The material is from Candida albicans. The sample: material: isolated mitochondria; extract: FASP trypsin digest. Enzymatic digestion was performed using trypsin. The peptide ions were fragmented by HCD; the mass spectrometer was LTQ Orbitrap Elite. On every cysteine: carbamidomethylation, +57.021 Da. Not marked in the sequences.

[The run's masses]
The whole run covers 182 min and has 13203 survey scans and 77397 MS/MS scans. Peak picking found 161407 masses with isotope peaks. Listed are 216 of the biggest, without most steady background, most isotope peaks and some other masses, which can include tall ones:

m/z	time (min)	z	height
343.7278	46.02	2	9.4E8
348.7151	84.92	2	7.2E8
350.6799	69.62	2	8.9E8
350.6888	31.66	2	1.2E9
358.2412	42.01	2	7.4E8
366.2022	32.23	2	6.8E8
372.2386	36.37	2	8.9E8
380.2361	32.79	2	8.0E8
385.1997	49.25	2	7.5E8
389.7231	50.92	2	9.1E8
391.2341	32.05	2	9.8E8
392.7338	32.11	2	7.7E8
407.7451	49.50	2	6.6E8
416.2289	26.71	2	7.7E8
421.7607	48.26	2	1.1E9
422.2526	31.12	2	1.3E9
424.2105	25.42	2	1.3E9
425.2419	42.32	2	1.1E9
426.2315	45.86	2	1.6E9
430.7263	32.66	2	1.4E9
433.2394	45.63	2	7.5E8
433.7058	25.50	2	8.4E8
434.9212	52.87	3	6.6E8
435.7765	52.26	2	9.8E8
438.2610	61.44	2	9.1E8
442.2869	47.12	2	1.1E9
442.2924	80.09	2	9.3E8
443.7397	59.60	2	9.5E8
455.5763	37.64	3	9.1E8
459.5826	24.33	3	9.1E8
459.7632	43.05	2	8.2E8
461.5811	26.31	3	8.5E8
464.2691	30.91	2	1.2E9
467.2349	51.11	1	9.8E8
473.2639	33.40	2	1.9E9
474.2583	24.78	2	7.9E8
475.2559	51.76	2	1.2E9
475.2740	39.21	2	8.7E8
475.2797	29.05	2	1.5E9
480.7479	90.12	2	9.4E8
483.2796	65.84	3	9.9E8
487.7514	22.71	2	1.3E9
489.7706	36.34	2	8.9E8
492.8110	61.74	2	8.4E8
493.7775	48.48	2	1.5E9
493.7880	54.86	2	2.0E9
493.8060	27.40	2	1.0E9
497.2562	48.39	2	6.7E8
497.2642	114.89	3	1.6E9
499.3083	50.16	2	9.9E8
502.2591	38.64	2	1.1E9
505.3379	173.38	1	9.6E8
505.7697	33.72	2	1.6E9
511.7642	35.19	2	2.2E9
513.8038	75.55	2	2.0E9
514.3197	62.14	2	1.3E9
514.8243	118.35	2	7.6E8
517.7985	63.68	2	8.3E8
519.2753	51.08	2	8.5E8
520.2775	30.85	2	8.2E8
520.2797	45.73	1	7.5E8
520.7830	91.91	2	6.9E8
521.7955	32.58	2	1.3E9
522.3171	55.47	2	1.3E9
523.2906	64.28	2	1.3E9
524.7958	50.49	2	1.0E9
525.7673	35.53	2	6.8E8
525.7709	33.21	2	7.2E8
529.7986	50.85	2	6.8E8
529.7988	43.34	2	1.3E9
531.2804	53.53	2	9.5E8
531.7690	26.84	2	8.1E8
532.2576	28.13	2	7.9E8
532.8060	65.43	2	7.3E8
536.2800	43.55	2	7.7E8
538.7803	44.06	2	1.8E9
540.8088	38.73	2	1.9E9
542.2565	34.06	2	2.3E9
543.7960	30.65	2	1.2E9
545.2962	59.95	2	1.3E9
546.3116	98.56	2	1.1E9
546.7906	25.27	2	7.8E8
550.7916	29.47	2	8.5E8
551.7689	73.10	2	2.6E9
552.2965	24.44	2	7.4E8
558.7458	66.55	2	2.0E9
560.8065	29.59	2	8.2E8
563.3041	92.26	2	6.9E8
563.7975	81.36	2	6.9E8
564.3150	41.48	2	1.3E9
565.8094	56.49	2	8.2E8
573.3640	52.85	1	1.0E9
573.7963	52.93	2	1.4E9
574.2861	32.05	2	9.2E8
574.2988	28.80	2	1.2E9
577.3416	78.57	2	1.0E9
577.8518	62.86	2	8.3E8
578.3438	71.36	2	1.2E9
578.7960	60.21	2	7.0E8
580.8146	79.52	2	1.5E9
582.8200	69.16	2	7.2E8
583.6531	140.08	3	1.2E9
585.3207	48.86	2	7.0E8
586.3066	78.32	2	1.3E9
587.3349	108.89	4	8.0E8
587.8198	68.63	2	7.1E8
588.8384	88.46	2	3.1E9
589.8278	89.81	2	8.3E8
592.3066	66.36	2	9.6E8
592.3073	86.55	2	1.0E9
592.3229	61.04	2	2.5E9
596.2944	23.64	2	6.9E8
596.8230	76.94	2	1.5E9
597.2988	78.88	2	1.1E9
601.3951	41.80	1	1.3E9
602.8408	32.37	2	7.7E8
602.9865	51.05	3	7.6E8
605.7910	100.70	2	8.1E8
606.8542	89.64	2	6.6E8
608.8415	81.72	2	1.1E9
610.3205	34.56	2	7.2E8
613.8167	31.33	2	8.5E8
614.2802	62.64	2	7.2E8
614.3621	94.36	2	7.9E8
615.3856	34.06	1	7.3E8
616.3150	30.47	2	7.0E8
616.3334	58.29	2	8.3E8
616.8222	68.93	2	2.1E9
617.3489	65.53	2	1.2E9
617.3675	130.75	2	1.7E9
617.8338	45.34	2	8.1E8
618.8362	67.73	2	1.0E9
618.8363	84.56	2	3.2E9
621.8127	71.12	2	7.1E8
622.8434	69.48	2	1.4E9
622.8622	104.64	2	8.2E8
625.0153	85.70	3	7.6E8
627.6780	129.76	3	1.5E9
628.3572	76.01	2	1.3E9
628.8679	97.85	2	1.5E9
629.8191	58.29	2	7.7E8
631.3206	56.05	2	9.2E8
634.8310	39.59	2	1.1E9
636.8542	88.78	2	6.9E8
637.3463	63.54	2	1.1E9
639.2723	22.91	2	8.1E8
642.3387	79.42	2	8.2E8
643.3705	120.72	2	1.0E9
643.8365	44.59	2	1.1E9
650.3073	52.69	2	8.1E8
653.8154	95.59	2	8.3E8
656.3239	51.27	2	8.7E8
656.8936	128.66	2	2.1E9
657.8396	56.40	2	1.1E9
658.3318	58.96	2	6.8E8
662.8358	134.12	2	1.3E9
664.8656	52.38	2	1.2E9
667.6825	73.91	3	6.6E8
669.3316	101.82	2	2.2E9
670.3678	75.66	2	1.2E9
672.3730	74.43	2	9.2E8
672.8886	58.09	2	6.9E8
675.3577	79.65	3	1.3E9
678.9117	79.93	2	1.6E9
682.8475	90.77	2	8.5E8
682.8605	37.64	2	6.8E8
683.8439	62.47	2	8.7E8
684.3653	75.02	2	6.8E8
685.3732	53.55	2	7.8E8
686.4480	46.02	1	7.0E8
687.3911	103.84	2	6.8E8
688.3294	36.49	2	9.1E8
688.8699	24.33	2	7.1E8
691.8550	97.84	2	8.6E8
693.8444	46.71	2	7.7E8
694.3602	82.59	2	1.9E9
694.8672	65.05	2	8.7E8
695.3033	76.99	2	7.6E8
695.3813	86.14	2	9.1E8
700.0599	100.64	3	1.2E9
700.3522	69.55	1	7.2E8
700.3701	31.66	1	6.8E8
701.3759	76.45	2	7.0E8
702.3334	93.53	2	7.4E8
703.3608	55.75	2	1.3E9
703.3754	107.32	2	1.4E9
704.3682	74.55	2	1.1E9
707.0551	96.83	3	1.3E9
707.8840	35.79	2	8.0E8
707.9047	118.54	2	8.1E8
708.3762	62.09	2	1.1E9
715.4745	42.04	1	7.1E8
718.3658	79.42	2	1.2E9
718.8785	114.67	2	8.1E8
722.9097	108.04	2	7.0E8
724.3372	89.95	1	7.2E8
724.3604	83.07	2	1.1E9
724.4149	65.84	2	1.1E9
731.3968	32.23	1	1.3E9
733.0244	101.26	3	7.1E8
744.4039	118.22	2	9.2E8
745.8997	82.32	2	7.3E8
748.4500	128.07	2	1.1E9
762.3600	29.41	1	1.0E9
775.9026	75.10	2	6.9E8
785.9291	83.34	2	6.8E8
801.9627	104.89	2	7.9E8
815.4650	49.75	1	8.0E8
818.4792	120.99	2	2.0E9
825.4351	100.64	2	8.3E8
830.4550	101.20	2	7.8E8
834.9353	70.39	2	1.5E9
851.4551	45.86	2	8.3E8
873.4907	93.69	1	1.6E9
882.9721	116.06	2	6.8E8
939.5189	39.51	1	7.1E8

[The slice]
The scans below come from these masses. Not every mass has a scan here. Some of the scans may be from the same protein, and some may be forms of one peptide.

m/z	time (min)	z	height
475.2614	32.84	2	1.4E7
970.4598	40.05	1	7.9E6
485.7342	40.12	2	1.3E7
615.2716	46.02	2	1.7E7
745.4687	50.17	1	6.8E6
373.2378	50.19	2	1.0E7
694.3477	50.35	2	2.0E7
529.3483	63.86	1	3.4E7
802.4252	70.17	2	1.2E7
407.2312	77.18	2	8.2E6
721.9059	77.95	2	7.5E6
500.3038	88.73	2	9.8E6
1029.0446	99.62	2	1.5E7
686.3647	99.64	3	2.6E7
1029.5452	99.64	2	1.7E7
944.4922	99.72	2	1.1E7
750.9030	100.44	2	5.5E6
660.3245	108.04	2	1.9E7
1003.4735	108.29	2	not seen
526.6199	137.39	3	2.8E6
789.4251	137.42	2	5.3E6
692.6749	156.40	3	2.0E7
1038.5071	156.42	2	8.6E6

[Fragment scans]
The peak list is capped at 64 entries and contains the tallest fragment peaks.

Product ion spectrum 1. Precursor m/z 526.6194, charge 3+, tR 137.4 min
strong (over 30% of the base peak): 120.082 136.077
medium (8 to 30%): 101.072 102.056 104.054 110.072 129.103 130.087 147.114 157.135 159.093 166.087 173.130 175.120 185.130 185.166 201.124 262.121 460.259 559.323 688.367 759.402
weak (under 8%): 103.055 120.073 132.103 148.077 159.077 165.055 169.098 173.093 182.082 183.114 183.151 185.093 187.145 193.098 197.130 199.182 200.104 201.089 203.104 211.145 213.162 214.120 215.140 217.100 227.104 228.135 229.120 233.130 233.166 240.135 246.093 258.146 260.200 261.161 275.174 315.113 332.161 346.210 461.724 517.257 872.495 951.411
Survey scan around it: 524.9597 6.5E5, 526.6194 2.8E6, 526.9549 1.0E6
Likeliest peptide: FNMSLLLAEVNAQK (high, 99%)
Protein: Nucleoporin (CAALFM_CR00230WA, A0A1D8PRM4)
Assigned peaks:
101.072 imm(Q)
102.056 imm(E)
104.054 imm(M)
120.082 imm(F)
129.103 y1-H2O+
130.087 y1-NH3+
147.114 y1+
258.146 y2-NH3+
262.121 b2+
275.174 y2+
346.210 y3+
460.259 y4+
559.323 y5+
688.367 y6+
759.402 y7+
872.495 y8+

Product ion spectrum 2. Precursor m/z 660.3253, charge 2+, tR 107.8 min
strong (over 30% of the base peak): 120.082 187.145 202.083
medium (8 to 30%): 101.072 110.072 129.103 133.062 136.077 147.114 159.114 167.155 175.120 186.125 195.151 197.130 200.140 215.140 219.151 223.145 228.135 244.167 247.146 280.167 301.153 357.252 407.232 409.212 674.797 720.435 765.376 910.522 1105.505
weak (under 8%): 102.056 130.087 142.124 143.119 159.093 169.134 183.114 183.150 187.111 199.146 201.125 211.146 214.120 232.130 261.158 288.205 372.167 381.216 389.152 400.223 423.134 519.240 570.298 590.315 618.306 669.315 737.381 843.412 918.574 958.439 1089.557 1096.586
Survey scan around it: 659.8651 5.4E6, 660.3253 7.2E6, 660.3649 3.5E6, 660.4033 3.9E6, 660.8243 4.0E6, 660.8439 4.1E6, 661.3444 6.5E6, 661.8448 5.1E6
Likeliest peptide: TIFDCIYYPK (high, 99%)
Protein: Nucleoporin (CAALFM_CR00230WA, A0A1D8PRM4)
Assigned peaks:
120.082 imm(F)
129.103 y1-H2O+
130.087 y1-NH3+
136.077 imm(Y)
147.114 y1+
187.145 a2+
197.130 b2-H2O+
215.140 b2+
244.167 y2+
389.152 internal DCI
407.232 y3+
423.134 internal FDC
570.298 y4+
843.412 y6+
958.439 y7+
1105.505 y8+

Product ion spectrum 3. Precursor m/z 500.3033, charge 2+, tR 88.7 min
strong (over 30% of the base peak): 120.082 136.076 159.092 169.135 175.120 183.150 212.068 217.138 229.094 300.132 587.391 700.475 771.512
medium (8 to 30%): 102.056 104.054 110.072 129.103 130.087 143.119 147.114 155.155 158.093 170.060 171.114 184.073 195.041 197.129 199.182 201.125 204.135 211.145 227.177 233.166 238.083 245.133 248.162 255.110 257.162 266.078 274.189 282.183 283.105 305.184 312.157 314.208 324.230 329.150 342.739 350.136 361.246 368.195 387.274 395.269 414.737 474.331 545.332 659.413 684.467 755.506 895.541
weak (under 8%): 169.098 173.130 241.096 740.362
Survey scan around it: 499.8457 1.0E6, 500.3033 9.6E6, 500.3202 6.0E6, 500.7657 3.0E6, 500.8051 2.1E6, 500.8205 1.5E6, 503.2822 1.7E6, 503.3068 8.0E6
Likeliest peptide: NNALSLLVR (high, 99%)
Protein: Nucleoporin (CAALFM_CR00230WA, A0A1D8PRM4)
Assigned peaks:
158.093 y1-NH3+
175.120 y1+
212.068 b2-NH3+
229.094 b2+
257.162 y2-NH3+
274.189 y2+
283.105 b3-NH3+
300.132 b3+
314.208 internal LSL
387.274 y3+
587.391 y5+
700.475 y6+
771.512 y7+
Probable co-eluting peptide: LMAPIILTK, charge 2, m/z 500.32; its peaks: y1+ 147.114, b2+ 245.133, y2+ 248.162, y3+ 361.246, y4+ 474.331, y6+ 684.467, y7+ 755.506

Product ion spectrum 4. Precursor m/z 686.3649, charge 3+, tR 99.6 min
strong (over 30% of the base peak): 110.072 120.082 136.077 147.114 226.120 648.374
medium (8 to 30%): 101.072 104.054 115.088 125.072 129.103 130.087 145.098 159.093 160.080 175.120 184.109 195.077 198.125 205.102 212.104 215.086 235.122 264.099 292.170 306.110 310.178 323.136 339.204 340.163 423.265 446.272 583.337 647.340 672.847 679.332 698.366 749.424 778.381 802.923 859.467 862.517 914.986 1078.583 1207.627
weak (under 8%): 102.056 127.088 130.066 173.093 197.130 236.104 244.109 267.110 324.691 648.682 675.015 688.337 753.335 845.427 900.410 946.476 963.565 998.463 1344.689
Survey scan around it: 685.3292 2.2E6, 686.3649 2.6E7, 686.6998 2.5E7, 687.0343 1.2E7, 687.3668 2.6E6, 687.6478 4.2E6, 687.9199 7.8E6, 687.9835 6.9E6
Likeliest peptide: NPQIFIHEDTLTPQLYK (high, 99%)
Protein: Uncharacterized protein (CAALFM_C502410CA, A0A1D8PNG1)
Assigned peaks:
101.072 imm(Q)
102.056 imm(E)
110.072 imm(H)
120.082 imm(F)
129.103 y1-H2O+
130.087 y1-NH3+
136.077 imm(Y)
147.114 y1+
184.109 a2+
195.077 b2-NH3+
198.125 internal PQ-CO
212.104 b2+
226.120 internal PQ
267.110 internal HE
292.170 y2-H2O+
310.178 y2+
323.136 b3-NH3+
324.691 y5++
339.204 internal PQI
340.163 b3+
423.265 y3+
648.374 y5+
672.847 y11++
749.424 y6+
802.923 y13++
859.467 y14++
914.986 y15-NH3++
963.565 y8+
1078.583 y9+
1207.627 y10+
1344.689 y11+

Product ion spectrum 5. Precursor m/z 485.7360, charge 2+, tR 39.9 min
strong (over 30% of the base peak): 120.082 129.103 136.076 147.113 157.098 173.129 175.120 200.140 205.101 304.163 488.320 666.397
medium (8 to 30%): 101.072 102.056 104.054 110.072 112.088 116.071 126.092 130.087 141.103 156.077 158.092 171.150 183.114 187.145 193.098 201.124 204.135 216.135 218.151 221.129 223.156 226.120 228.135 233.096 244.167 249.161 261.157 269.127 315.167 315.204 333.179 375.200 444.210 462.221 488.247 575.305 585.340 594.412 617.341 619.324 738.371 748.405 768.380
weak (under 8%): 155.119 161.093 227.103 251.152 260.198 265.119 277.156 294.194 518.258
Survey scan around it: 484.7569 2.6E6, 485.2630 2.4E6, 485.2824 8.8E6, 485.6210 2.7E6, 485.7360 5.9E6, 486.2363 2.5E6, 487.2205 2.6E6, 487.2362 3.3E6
Likeliest peptide: TMYLEEGK (fairly high, 95%)
Protein: Rab family GTPase (CAALFM_CR06520CA, A0A1D8PT80)
Assigned peaks:
102.056 imm(E)
104.054 imm(M)
129.103 y1-H2O+
130.087 y1-NH3+
136.076 imm(Y)
147.113 y1+
204.135 y2+
205.101 a2+
233.096 b2+
315.167 y3-H2O+
333.179 y3+
444.210 y4-H2O+
462.221 y4+
575.305 y5+
738.371 y6+

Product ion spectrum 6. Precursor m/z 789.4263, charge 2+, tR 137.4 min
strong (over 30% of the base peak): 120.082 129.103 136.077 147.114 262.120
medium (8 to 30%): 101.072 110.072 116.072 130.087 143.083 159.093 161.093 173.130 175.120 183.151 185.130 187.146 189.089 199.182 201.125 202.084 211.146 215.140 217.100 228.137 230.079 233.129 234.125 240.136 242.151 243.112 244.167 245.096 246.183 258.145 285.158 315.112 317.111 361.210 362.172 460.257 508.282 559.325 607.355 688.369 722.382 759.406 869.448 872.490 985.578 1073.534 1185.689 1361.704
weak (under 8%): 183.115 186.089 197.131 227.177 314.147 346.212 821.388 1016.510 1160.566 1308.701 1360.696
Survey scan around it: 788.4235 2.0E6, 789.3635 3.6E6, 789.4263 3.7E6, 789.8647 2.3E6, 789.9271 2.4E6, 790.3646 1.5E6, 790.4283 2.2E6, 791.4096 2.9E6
The same neutral mass as scan 1, in a different charge state and at about the same time. Shared peaks include that scan's b2+, y1+, y3+, y4+, y5+, y6+, y7+ and y8+.
Likeliest peptide: FNMSLLLAEVNAQK (high, 99%)
Protein: Nucleoporin (CAALFM_CR00230WA, A0A1D8PRM4)
Assigned peaks:
101.072 imm(Q)
120.082 imm(F)
129.103 y1-H2O+
130.087 y1-NH3+
147.114 y1+
234.125 a2+
245.096 b2-NH3+
258.145 y2-NH3+
262.120 b2+
285.158 internal VNA
314.147 internal NAQ
346.212 y3+
460.257 y4+
559.325 y5+
688.369 y6+
759.406 y7+
872.490 y8+
985.578 y9+
1185.689 y11+
Probable co-eluting peptide: TSNDSGFFDVFDVK, charge 2, m/z 789.37; its peaks: b2+ 189.089, y2+ 246.183, y3+ 361.210, y4+ 508.282, y6+ 722.382, y7+ 869.448, y9+ 1073.534, y10+ 1160.566

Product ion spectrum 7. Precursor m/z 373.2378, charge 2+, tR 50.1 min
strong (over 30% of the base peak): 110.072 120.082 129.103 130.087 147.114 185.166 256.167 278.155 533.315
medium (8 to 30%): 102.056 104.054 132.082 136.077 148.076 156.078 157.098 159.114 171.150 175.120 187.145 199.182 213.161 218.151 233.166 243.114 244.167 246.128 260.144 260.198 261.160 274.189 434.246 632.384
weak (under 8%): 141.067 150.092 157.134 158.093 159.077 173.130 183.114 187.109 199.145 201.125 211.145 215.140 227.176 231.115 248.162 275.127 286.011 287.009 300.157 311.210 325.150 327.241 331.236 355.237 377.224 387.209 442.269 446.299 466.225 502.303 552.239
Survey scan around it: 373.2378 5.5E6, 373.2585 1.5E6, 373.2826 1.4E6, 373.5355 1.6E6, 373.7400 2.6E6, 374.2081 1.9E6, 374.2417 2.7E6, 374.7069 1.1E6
Likeliest peptide: LVVGVMK (high, 99%)
Protein: Nucleoporin (CAALFM_CR00230WA, A0A1D8PRM4)
Assigned peaks:
104.054 imm(M)
129.103 y1-H2O+
130.087 y1-NH3+
147.114 y1+
185.166 a2+
213.161 b2+
256.167 internal VVG
260.144 y2-H2O+
278.155 y2+
355.237 internal VVGV
377.224 y3+
387.209 internal VGVM
434.246 y4+
533.315 y5+
632.384 y6+

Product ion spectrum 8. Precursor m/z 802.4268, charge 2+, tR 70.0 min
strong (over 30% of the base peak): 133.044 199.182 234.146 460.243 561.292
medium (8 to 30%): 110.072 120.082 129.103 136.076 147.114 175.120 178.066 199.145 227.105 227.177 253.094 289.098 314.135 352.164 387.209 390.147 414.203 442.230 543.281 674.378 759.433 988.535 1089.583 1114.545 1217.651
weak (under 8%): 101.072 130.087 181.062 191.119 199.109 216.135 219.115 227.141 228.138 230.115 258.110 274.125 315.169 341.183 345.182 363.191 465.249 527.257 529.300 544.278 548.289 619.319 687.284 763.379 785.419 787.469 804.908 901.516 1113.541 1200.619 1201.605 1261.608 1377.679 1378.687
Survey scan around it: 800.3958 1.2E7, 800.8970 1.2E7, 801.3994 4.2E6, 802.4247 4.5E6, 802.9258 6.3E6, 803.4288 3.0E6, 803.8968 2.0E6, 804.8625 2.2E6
Likeliest peptide: LLCQTSNLITPESK (high, 99%)
Protein: Nucleoporin (CAALFM_CR00230WA, A0A1D8PRM4)
Assigned peaks:
101.072 imm(Q)
129.103 y1-H2O+
130.087 y1-NH3+
133.044 imm(C(cam))
147.114 y1+
199.109 internal TP
199.182 a2+
216.135 y2-H2O+
227.105 internal PE
227.177 b2+
230.115 internal QT
234.146 y2+
274.125 internal LC
289.098 internal CQ
314.135 internal PES
315.169 internal SNL
345.182 y3-H2O+
363.191 y3+
387.209 b3+
390.147 internal CQT
442.230 y4-H2O+
460.243 y4+
543.281 y5-H2O+
561.292 y5+
674.378 y6+
787.469 y7+
901.516 y8+
988.535 y9+
1089.583 y10+
1200.619 y11-NH3+
1217.651 y11+
1377.679 y12+
1378.687 y12+ M+1

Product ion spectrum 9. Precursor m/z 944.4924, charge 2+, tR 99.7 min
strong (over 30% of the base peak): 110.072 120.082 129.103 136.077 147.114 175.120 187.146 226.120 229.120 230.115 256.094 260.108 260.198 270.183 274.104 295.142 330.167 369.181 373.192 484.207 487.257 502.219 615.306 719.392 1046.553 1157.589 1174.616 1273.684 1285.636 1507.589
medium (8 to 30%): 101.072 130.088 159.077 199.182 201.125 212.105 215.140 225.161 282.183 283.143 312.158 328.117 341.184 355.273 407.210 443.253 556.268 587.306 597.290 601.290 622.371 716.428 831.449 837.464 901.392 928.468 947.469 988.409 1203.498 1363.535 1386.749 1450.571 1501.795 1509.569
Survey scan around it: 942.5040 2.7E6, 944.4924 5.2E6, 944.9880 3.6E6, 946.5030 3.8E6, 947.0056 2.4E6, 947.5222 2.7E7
Likeliest peptide: GDTLDLVQTNDQNTLLK (high, 99%)
Protein: Nucleoporin (CAALFM_CR00230WA, A0A1D8PRM4)
Assigned peaks:
101.072 imm(Q)
129.103 y1-H2O+
130.088 y1-NH3+
147.114 y1+
256.094 b3-H2O+
260.198 y2+
274.104 b3+
312.158 internal DTL-H2O
330.167 internal DTL
355.273 y3-H2O+
369.181 b4-H2O+
443.253 internal TLDL
484.207 b5-H2O+
502.219 b5+
587.306 a6+
597.290 b6-H2O+
615.306 b6+
716.428 y6+
831.449 y7+
928.468 y8-NH3+
1046.553 y9+
1157.589 y10-NH3+
1174.616 y10+
1273.684 y11+
1386.749 y12+
1501.795 y13+

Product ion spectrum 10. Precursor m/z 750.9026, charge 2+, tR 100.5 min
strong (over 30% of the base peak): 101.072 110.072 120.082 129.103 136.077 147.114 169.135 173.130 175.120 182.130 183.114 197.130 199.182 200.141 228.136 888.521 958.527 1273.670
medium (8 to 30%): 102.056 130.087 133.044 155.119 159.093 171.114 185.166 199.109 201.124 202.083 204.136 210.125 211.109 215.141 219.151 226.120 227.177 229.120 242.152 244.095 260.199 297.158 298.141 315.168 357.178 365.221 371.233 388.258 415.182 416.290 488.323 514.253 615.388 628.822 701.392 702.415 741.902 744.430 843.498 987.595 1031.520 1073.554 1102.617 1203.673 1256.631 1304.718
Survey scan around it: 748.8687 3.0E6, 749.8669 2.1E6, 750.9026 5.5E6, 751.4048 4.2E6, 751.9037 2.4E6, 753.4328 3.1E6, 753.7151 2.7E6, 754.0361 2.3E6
Likeliest peptide: QVSLDDVENLQIK (high, 99%)
Protein: Rab family GTPase (CAALFM_CR06520CA, A0A1D8PT80)
Assigned peaks:
101.072 a1+
102.056 imm(E)
129.103 y1-H2O+
130.087 y1-NH3+
147.114 y1+
200.141 a2+
210.125 b2-H2O+
211.109 b2-NH3+
228.136 b2+
260.199 y2+
297.158 b3-H2O+
298.141 b3-NH3+
315.168 b3+
357.178 internal ENL
371.233 y3-NH3+
388.258 y3+
615.388 y5+
628.822 y11-NH3++
741.902 p-H2O++
744.430 y6+
843.498 y7+
958.527 y8+
1073.554 y9+
1273.670 y11+

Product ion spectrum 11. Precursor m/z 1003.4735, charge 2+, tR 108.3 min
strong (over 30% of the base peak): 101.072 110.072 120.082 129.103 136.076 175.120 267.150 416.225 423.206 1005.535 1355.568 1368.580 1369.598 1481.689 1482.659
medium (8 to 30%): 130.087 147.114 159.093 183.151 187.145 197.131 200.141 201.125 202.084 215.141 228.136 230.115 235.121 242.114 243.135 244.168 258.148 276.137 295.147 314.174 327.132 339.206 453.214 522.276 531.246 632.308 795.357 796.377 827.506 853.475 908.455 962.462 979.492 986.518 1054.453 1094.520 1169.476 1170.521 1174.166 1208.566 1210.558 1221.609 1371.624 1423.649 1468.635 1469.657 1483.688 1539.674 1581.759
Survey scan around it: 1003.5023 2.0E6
Likeliest peptide: FFQVICNDAIYSEGPSR picked at isotope +3 (medium, 75%); else FFQVICN(deam)DAIYSEGPSR picked at isotope +2 (very low, 15%)
Protein: Nucleoporin (CAALFM_CR00230WA, A0A1D8PRM4)
Assigned peaks, taking the likeliest candidate:
101.072 imm(Q)
120.082 imm(F)
136.076 imm(Y)
175.120 y1+
242.114 internal GPS
267.150 a2+
295.147 b2+
416.225 y4+
423.206 b3+
522.276 b4+
632.308 y6+
795.357 y7+
908.455 y8+
962.462 y9-NH3+
979.492 y9+
1094.520 y10+
1208.566 b10+
1368.580 y12+
1371.624 b11+
1481.689 y13+

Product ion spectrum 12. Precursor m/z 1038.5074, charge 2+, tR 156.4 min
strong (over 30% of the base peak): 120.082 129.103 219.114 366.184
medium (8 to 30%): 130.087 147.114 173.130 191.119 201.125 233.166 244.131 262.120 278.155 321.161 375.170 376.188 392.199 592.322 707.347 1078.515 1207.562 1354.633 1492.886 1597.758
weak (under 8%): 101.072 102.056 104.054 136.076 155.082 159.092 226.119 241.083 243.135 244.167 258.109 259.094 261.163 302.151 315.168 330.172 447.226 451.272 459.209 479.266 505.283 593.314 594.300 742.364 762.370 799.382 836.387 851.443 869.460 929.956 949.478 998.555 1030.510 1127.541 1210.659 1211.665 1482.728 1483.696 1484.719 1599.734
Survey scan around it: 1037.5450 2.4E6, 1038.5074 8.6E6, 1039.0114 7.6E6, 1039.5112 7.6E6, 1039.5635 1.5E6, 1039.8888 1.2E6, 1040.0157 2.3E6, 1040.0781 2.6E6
Likeliest peptide: FAFIDKFEELEDSLNMK (high, 99%)
Protein: Nucleoporin (CAALFM_CR00230WA, A0A1D8PRM4)
Assigned peaks:
102.056 imm(E)
104.054 imm(M)
120.082 imm(F)
129.103 y1-H2O+
130.087 y1-NH3+
147.114 y1+
173.130 internal SL-CO
191.119 a2+
201.125 internal SL
219.114 b2+
233.166 internal FI-CO
241.083 internal EE-H2O
243.135 internal EL
244.131 internal DK
259.094 internal EE
261.163 internal FI
278.155 y2+
315.168 internal SLN
366.184 b3+
375.170 y3-NH3+
376.188 internal FID
392.199 y3+
447.226 internal AFID
451.272 a4+
479.266 b4+
505.283 y4+
592.322 y5+
594.300 b5+
707.347 y6+
799.382 y13++
836.387 y7+
851.443 b7-H2O+
869.460 b7+
949.478 y8+
1078.515 y9+
1127.541 b9+
1207.562 y10+
1354.633 y11+
1482.728 y12+
1484.719 b12+
1597.758 y13+

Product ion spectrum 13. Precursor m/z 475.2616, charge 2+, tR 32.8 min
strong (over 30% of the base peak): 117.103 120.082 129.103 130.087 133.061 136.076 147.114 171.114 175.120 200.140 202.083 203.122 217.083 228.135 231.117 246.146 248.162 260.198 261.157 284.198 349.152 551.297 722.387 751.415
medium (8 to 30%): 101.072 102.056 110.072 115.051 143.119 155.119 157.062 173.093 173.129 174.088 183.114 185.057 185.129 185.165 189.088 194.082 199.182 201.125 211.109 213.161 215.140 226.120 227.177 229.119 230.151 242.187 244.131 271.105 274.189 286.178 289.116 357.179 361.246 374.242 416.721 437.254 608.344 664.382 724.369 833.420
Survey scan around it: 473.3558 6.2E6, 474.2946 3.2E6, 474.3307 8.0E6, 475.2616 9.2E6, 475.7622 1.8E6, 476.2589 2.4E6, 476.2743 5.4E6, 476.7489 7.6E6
Likeliest peptide: VQNSFINK (high, 99%)
Protein: Nucleoporin (CAALFM_CR00230WA, A0A1D8PRM4)
Assigned peaks:
101.072 imm(Q)
120.082 imm(F)
129.103 y1-H2O+
130.087 y1-NH3+
147.114 y1+
200.140 a2+
211.109 b2-NH3+
228.135 b2+
244.131 y2-NH3+
261.157 y2+
349.152 internal NSF
374.242 y3+
416.721 y7-H2O++
608.344 y5+
722.387 y6+
833.420 y7-NH3+

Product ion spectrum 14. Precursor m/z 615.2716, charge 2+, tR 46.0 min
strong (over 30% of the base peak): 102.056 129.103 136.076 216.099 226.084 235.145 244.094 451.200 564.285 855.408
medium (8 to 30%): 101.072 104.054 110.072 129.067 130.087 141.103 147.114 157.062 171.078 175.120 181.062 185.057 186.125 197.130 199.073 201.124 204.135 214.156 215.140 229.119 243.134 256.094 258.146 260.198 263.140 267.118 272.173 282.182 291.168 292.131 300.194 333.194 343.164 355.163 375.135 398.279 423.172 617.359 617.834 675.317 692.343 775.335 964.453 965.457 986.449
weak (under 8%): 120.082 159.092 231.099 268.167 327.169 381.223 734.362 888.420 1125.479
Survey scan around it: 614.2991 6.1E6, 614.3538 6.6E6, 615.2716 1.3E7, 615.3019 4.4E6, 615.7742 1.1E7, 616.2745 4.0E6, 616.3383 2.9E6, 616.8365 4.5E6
Likeliest peptide: NEMYQICSGK (high, 99%)
Protein: Uncharacterized protein (CAALFM_C502410CA, A0A1D8PNG1)
Assigned peaks:
101.072 imm(Q)
102.056 imm(E)
104.054 imm(M)
129.103 y1-H2O+
130.087 y1-NH3+
136.076 imm(Y)
147.114 y1+
186.125 y2-H2O+
204.135 y2+
216.099 a2+
226.084 b2-H2O+
244.094 b2+
291.168 y3+
292.131 internal YQ
375.135 b3+
423.172 internal MYQ
451.200 y4+
564.285 y5+
675.317 y6-NH3+
692.343 y6+
855.408 y7+
986.449 y8+

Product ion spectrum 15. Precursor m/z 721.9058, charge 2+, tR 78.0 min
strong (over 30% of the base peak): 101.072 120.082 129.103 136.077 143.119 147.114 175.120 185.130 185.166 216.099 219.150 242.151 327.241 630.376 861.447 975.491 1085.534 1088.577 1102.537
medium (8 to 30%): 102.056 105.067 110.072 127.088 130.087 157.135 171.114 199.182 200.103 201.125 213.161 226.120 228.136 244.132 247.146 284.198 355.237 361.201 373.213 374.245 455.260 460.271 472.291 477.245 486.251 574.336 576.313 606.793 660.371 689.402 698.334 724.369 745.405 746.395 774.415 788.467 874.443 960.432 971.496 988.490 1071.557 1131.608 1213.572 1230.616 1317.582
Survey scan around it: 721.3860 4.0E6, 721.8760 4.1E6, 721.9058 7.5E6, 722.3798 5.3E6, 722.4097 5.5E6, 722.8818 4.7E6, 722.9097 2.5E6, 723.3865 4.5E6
Likeliest peptide: IAGILNSNSTPSLR (high, 99%)
Protein: Nucleoporin (CAALFM_CR00230WA, A0A1D8PRM4)
Assigned peaks:
157.135 a2+
175.120 y1+
185.130 b2+
242.151 b3+
284.198 internal GIL
327.241 a4+
355.237 b4+
455.260 y4-NH3+
472.291 y4+
660.371 y6+
774.415 y7+
861.447 y8+
975.491 y9+
1071.557 y10-NH3+
1088.577 y10+

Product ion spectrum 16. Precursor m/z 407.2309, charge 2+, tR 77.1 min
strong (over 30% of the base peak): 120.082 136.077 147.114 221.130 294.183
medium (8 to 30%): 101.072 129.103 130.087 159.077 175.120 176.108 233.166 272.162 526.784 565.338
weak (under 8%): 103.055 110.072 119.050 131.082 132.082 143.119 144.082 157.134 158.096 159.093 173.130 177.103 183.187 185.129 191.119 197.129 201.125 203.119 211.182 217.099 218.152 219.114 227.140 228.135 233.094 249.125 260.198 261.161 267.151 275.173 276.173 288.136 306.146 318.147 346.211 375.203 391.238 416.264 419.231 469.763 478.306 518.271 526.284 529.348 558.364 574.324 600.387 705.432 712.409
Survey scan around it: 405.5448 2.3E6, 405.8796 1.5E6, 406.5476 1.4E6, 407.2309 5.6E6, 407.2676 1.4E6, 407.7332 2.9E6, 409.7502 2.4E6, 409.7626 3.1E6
Likeliest peptide: TFSALFK (fairly high, 95%)
Protein: Nucleoporin (CAALFM_CR00230WA, A0A1D8PRM4)
Assigned peaks:
120.082 imm(F)
129.103 y1-H2O+
130.087 y1-NH3+
131.082 internal SA-CO
147.114 y1+
157.134 internal AL-CO
159.077 internal SA
185.129 internal AL
221.130 a2+
233.166 internal LF-CO
249.125 b2+
261.161 internal LF
272.162 internal SAL
276.173 y2-H2O+
288.136 internal FSA-H2O
294.183 y2+
306.146 internal FSA
318.147 b3-H2O+
419.231 internal FSAL
478.306 y4+
565.338 y5+
712.409 y6+

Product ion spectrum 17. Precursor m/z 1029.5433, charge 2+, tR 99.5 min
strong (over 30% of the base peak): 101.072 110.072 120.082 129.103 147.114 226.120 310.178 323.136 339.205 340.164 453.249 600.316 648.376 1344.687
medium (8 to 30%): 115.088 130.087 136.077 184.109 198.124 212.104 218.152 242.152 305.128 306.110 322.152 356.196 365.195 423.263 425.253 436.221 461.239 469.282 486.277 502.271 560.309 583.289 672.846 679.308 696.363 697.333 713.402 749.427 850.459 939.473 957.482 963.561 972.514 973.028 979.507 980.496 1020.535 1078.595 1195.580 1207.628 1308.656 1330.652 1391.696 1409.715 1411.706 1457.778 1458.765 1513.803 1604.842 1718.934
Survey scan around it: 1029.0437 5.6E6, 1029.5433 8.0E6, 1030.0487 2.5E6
Likeliest peptide: NPQIFIHEDTLTPQLYK picked at isotope +1 (high, 99%)
Protein: Uncharacterized protein (CAALFM_C502410CA, A0A1D8PNG1)
Assigned peaks:
101.072 imm(Q)
110.072 imm(H)
120.082 imm(F)
129.103 y1-H2O+
130.087 y1-NH3+
136.077 imm(Y)
147.114 y1+
184.109 a2+
198.124 internal PQ-CO
212.104 b2+
226.120 internal PQ
242.152 internal QI
310.178 y2+
322.152 b3-H2O+
323.136 b3-NH3+
339.205 internal PQI
340.164 b3+
423.263 y3+
425.253 a4+
436.221 b4-NH3+
453.249 b4+
486.277 internal PQIF
502.271 internal PQLY
583.289 b5-NH3+
600.316 b5+
648.376 y5+
672.846 y11++
713.402 b6+
749.427 y6+
850.459 b7+
963.561 y8+
979.507 b8+
1020.535 p-NH3++
1195.580 b10+
1207.628 y10+
1308.656 b11+
1344.687 y11+
1391.696 b12-H2O+
1409.715 b12+
1457.778 y12+
1604.842 y13+

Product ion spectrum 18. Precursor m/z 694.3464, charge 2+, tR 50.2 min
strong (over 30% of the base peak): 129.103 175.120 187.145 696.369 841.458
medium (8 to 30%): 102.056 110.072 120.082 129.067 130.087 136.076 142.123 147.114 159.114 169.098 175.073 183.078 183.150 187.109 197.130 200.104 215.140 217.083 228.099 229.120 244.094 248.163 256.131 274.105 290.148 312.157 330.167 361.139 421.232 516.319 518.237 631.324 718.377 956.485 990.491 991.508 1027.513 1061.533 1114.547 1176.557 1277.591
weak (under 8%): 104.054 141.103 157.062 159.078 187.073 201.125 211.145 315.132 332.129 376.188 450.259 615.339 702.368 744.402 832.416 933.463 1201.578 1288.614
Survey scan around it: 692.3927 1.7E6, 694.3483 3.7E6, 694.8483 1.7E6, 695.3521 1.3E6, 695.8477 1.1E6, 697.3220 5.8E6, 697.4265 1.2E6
Likeliest peptide: VSSSADPLLNNDR (high, 99%)
Protein: Nucleoporin (CAALFM_CR00230WA, A0A1D8PRM4)
Assigned peaks:
159.114 a2+
169.098 b2-H2O+
175.120 y1+
187.109 b2+
256.131 b3-H2O+
274.105 internal SAD
290.148 y2+
361.139 internal SSAD
421.232 y7++
518.237 y4+
631.324 y5+
744.402 y6+
841.458 y7+
956.485 y8+
1027.513 y9+
1114.547 y10+
1201.578 y11+
1288.614 y12+

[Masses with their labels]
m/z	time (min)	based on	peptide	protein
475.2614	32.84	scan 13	VQNSFINK	Nucleoporin (A0A1D8PRM4)
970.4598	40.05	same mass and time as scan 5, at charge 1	TMYLEEGK	Rab family GTPase (A0A1D8PT80)
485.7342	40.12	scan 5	TMYLEEGK	Rab family GTPase (A0A1D8PT80)
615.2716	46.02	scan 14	NEMYQICSGK	Uncharacterized protein (A0A1D8PNG1)
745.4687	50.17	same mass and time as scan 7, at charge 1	LVVGVMK	Nucleoporin (A0A1D8PRM4)
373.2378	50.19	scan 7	LVVGVMK	Nucleoporin (A0A1D8PRM4)
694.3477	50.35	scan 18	VSSSADPLLNNDR	Nucleoporin (A0A1D8PRM4)
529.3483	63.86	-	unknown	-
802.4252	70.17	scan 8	LLCQTSNLITPESK	Nucleoporin (A0A1D8PRM4)
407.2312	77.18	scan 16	TFSALFK	Nucleoporin (A0A1D8PRM4)
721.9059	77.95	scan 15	IAGILNSNSTPSLR	Nucleoporin (A0A1D8PRM4)
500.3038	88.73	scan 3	NNALSLLVR	Nucleoporin (A0A1D8PRM4)
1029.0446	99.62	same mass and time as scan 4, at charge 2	NPQIFIHEDTLTPQLYK	Uncharacterized protein (A0A1D8PNG1)
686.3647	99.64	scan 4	NPQIFIHEDTLTPQLYK	Uncharacterized protein (A0A1D8PNG1)
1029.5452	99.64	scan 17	NPQIFIHEDTLTPQLYK picked at isotope +1	Uncharacterized protein (A0A1D8PNG1)
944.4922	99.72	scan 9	GDTLDLVQTNDQNTLLK	Nucleoporin (A0A1D8PRM4)
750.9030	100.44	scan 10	QVSLDDVENLQIK	Rab family GTPase (A0A1D8PT80)
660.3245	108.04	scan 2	TIFDCIYYPK	Nucleoporin (A0A1D8PRM4)
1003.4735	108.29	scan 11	FFQVICNDAIYSEGPSR picked at isotope +3 (uncertain)	Nucleoporin (A0A1D8PRM4)
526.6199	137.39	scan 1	FNMSLLLAEVNAQK	Nucleoporin (A0A1D8PRM4)
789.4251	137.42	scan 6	FNMSLLLAEVNAQK	Nucleoporin (A0A1D8PRM4)
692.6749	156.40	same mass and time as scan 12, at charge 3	FAFIDKFEELEDSLNMK	Nucleoporin (A0A1D8PRM4)
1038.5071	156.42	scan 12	FAFIDKFEELEDSLNMK	Nucleoporin (A0A1D8PRM4)

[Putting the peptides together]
- Scans 1, 2, 3, 6, 7, 8, 9, 11, 12, 13, 15, 16 and 18: 12 peptides of Nucleoporin (CAALFM_CR00230WA, A0A1D8PRM4). These scans cover residues 963-969, 1001-1008, 1043-1052, 1107-1119, 1135-1151, 1183-1199, 1380-1393, 1408-1421, 1542-1555, 1590-1606, 1635-1643 and 1798-1804 of its 1847 residues.
- Scans 4, 14 and 17: 2 peptides of Uncharacterized protein (CAALFM_C502410CA, A0A1D8PNG1). These scans cover residues 24-40 and 141-150 of its 172 residues.
- Scans 5 and 10: 2 peptides of Rab family GTPase (CAALFM_CR06520CA, A0A1D8PT80). These scans cover residues 52-59 and 135-147 of its 219 residues.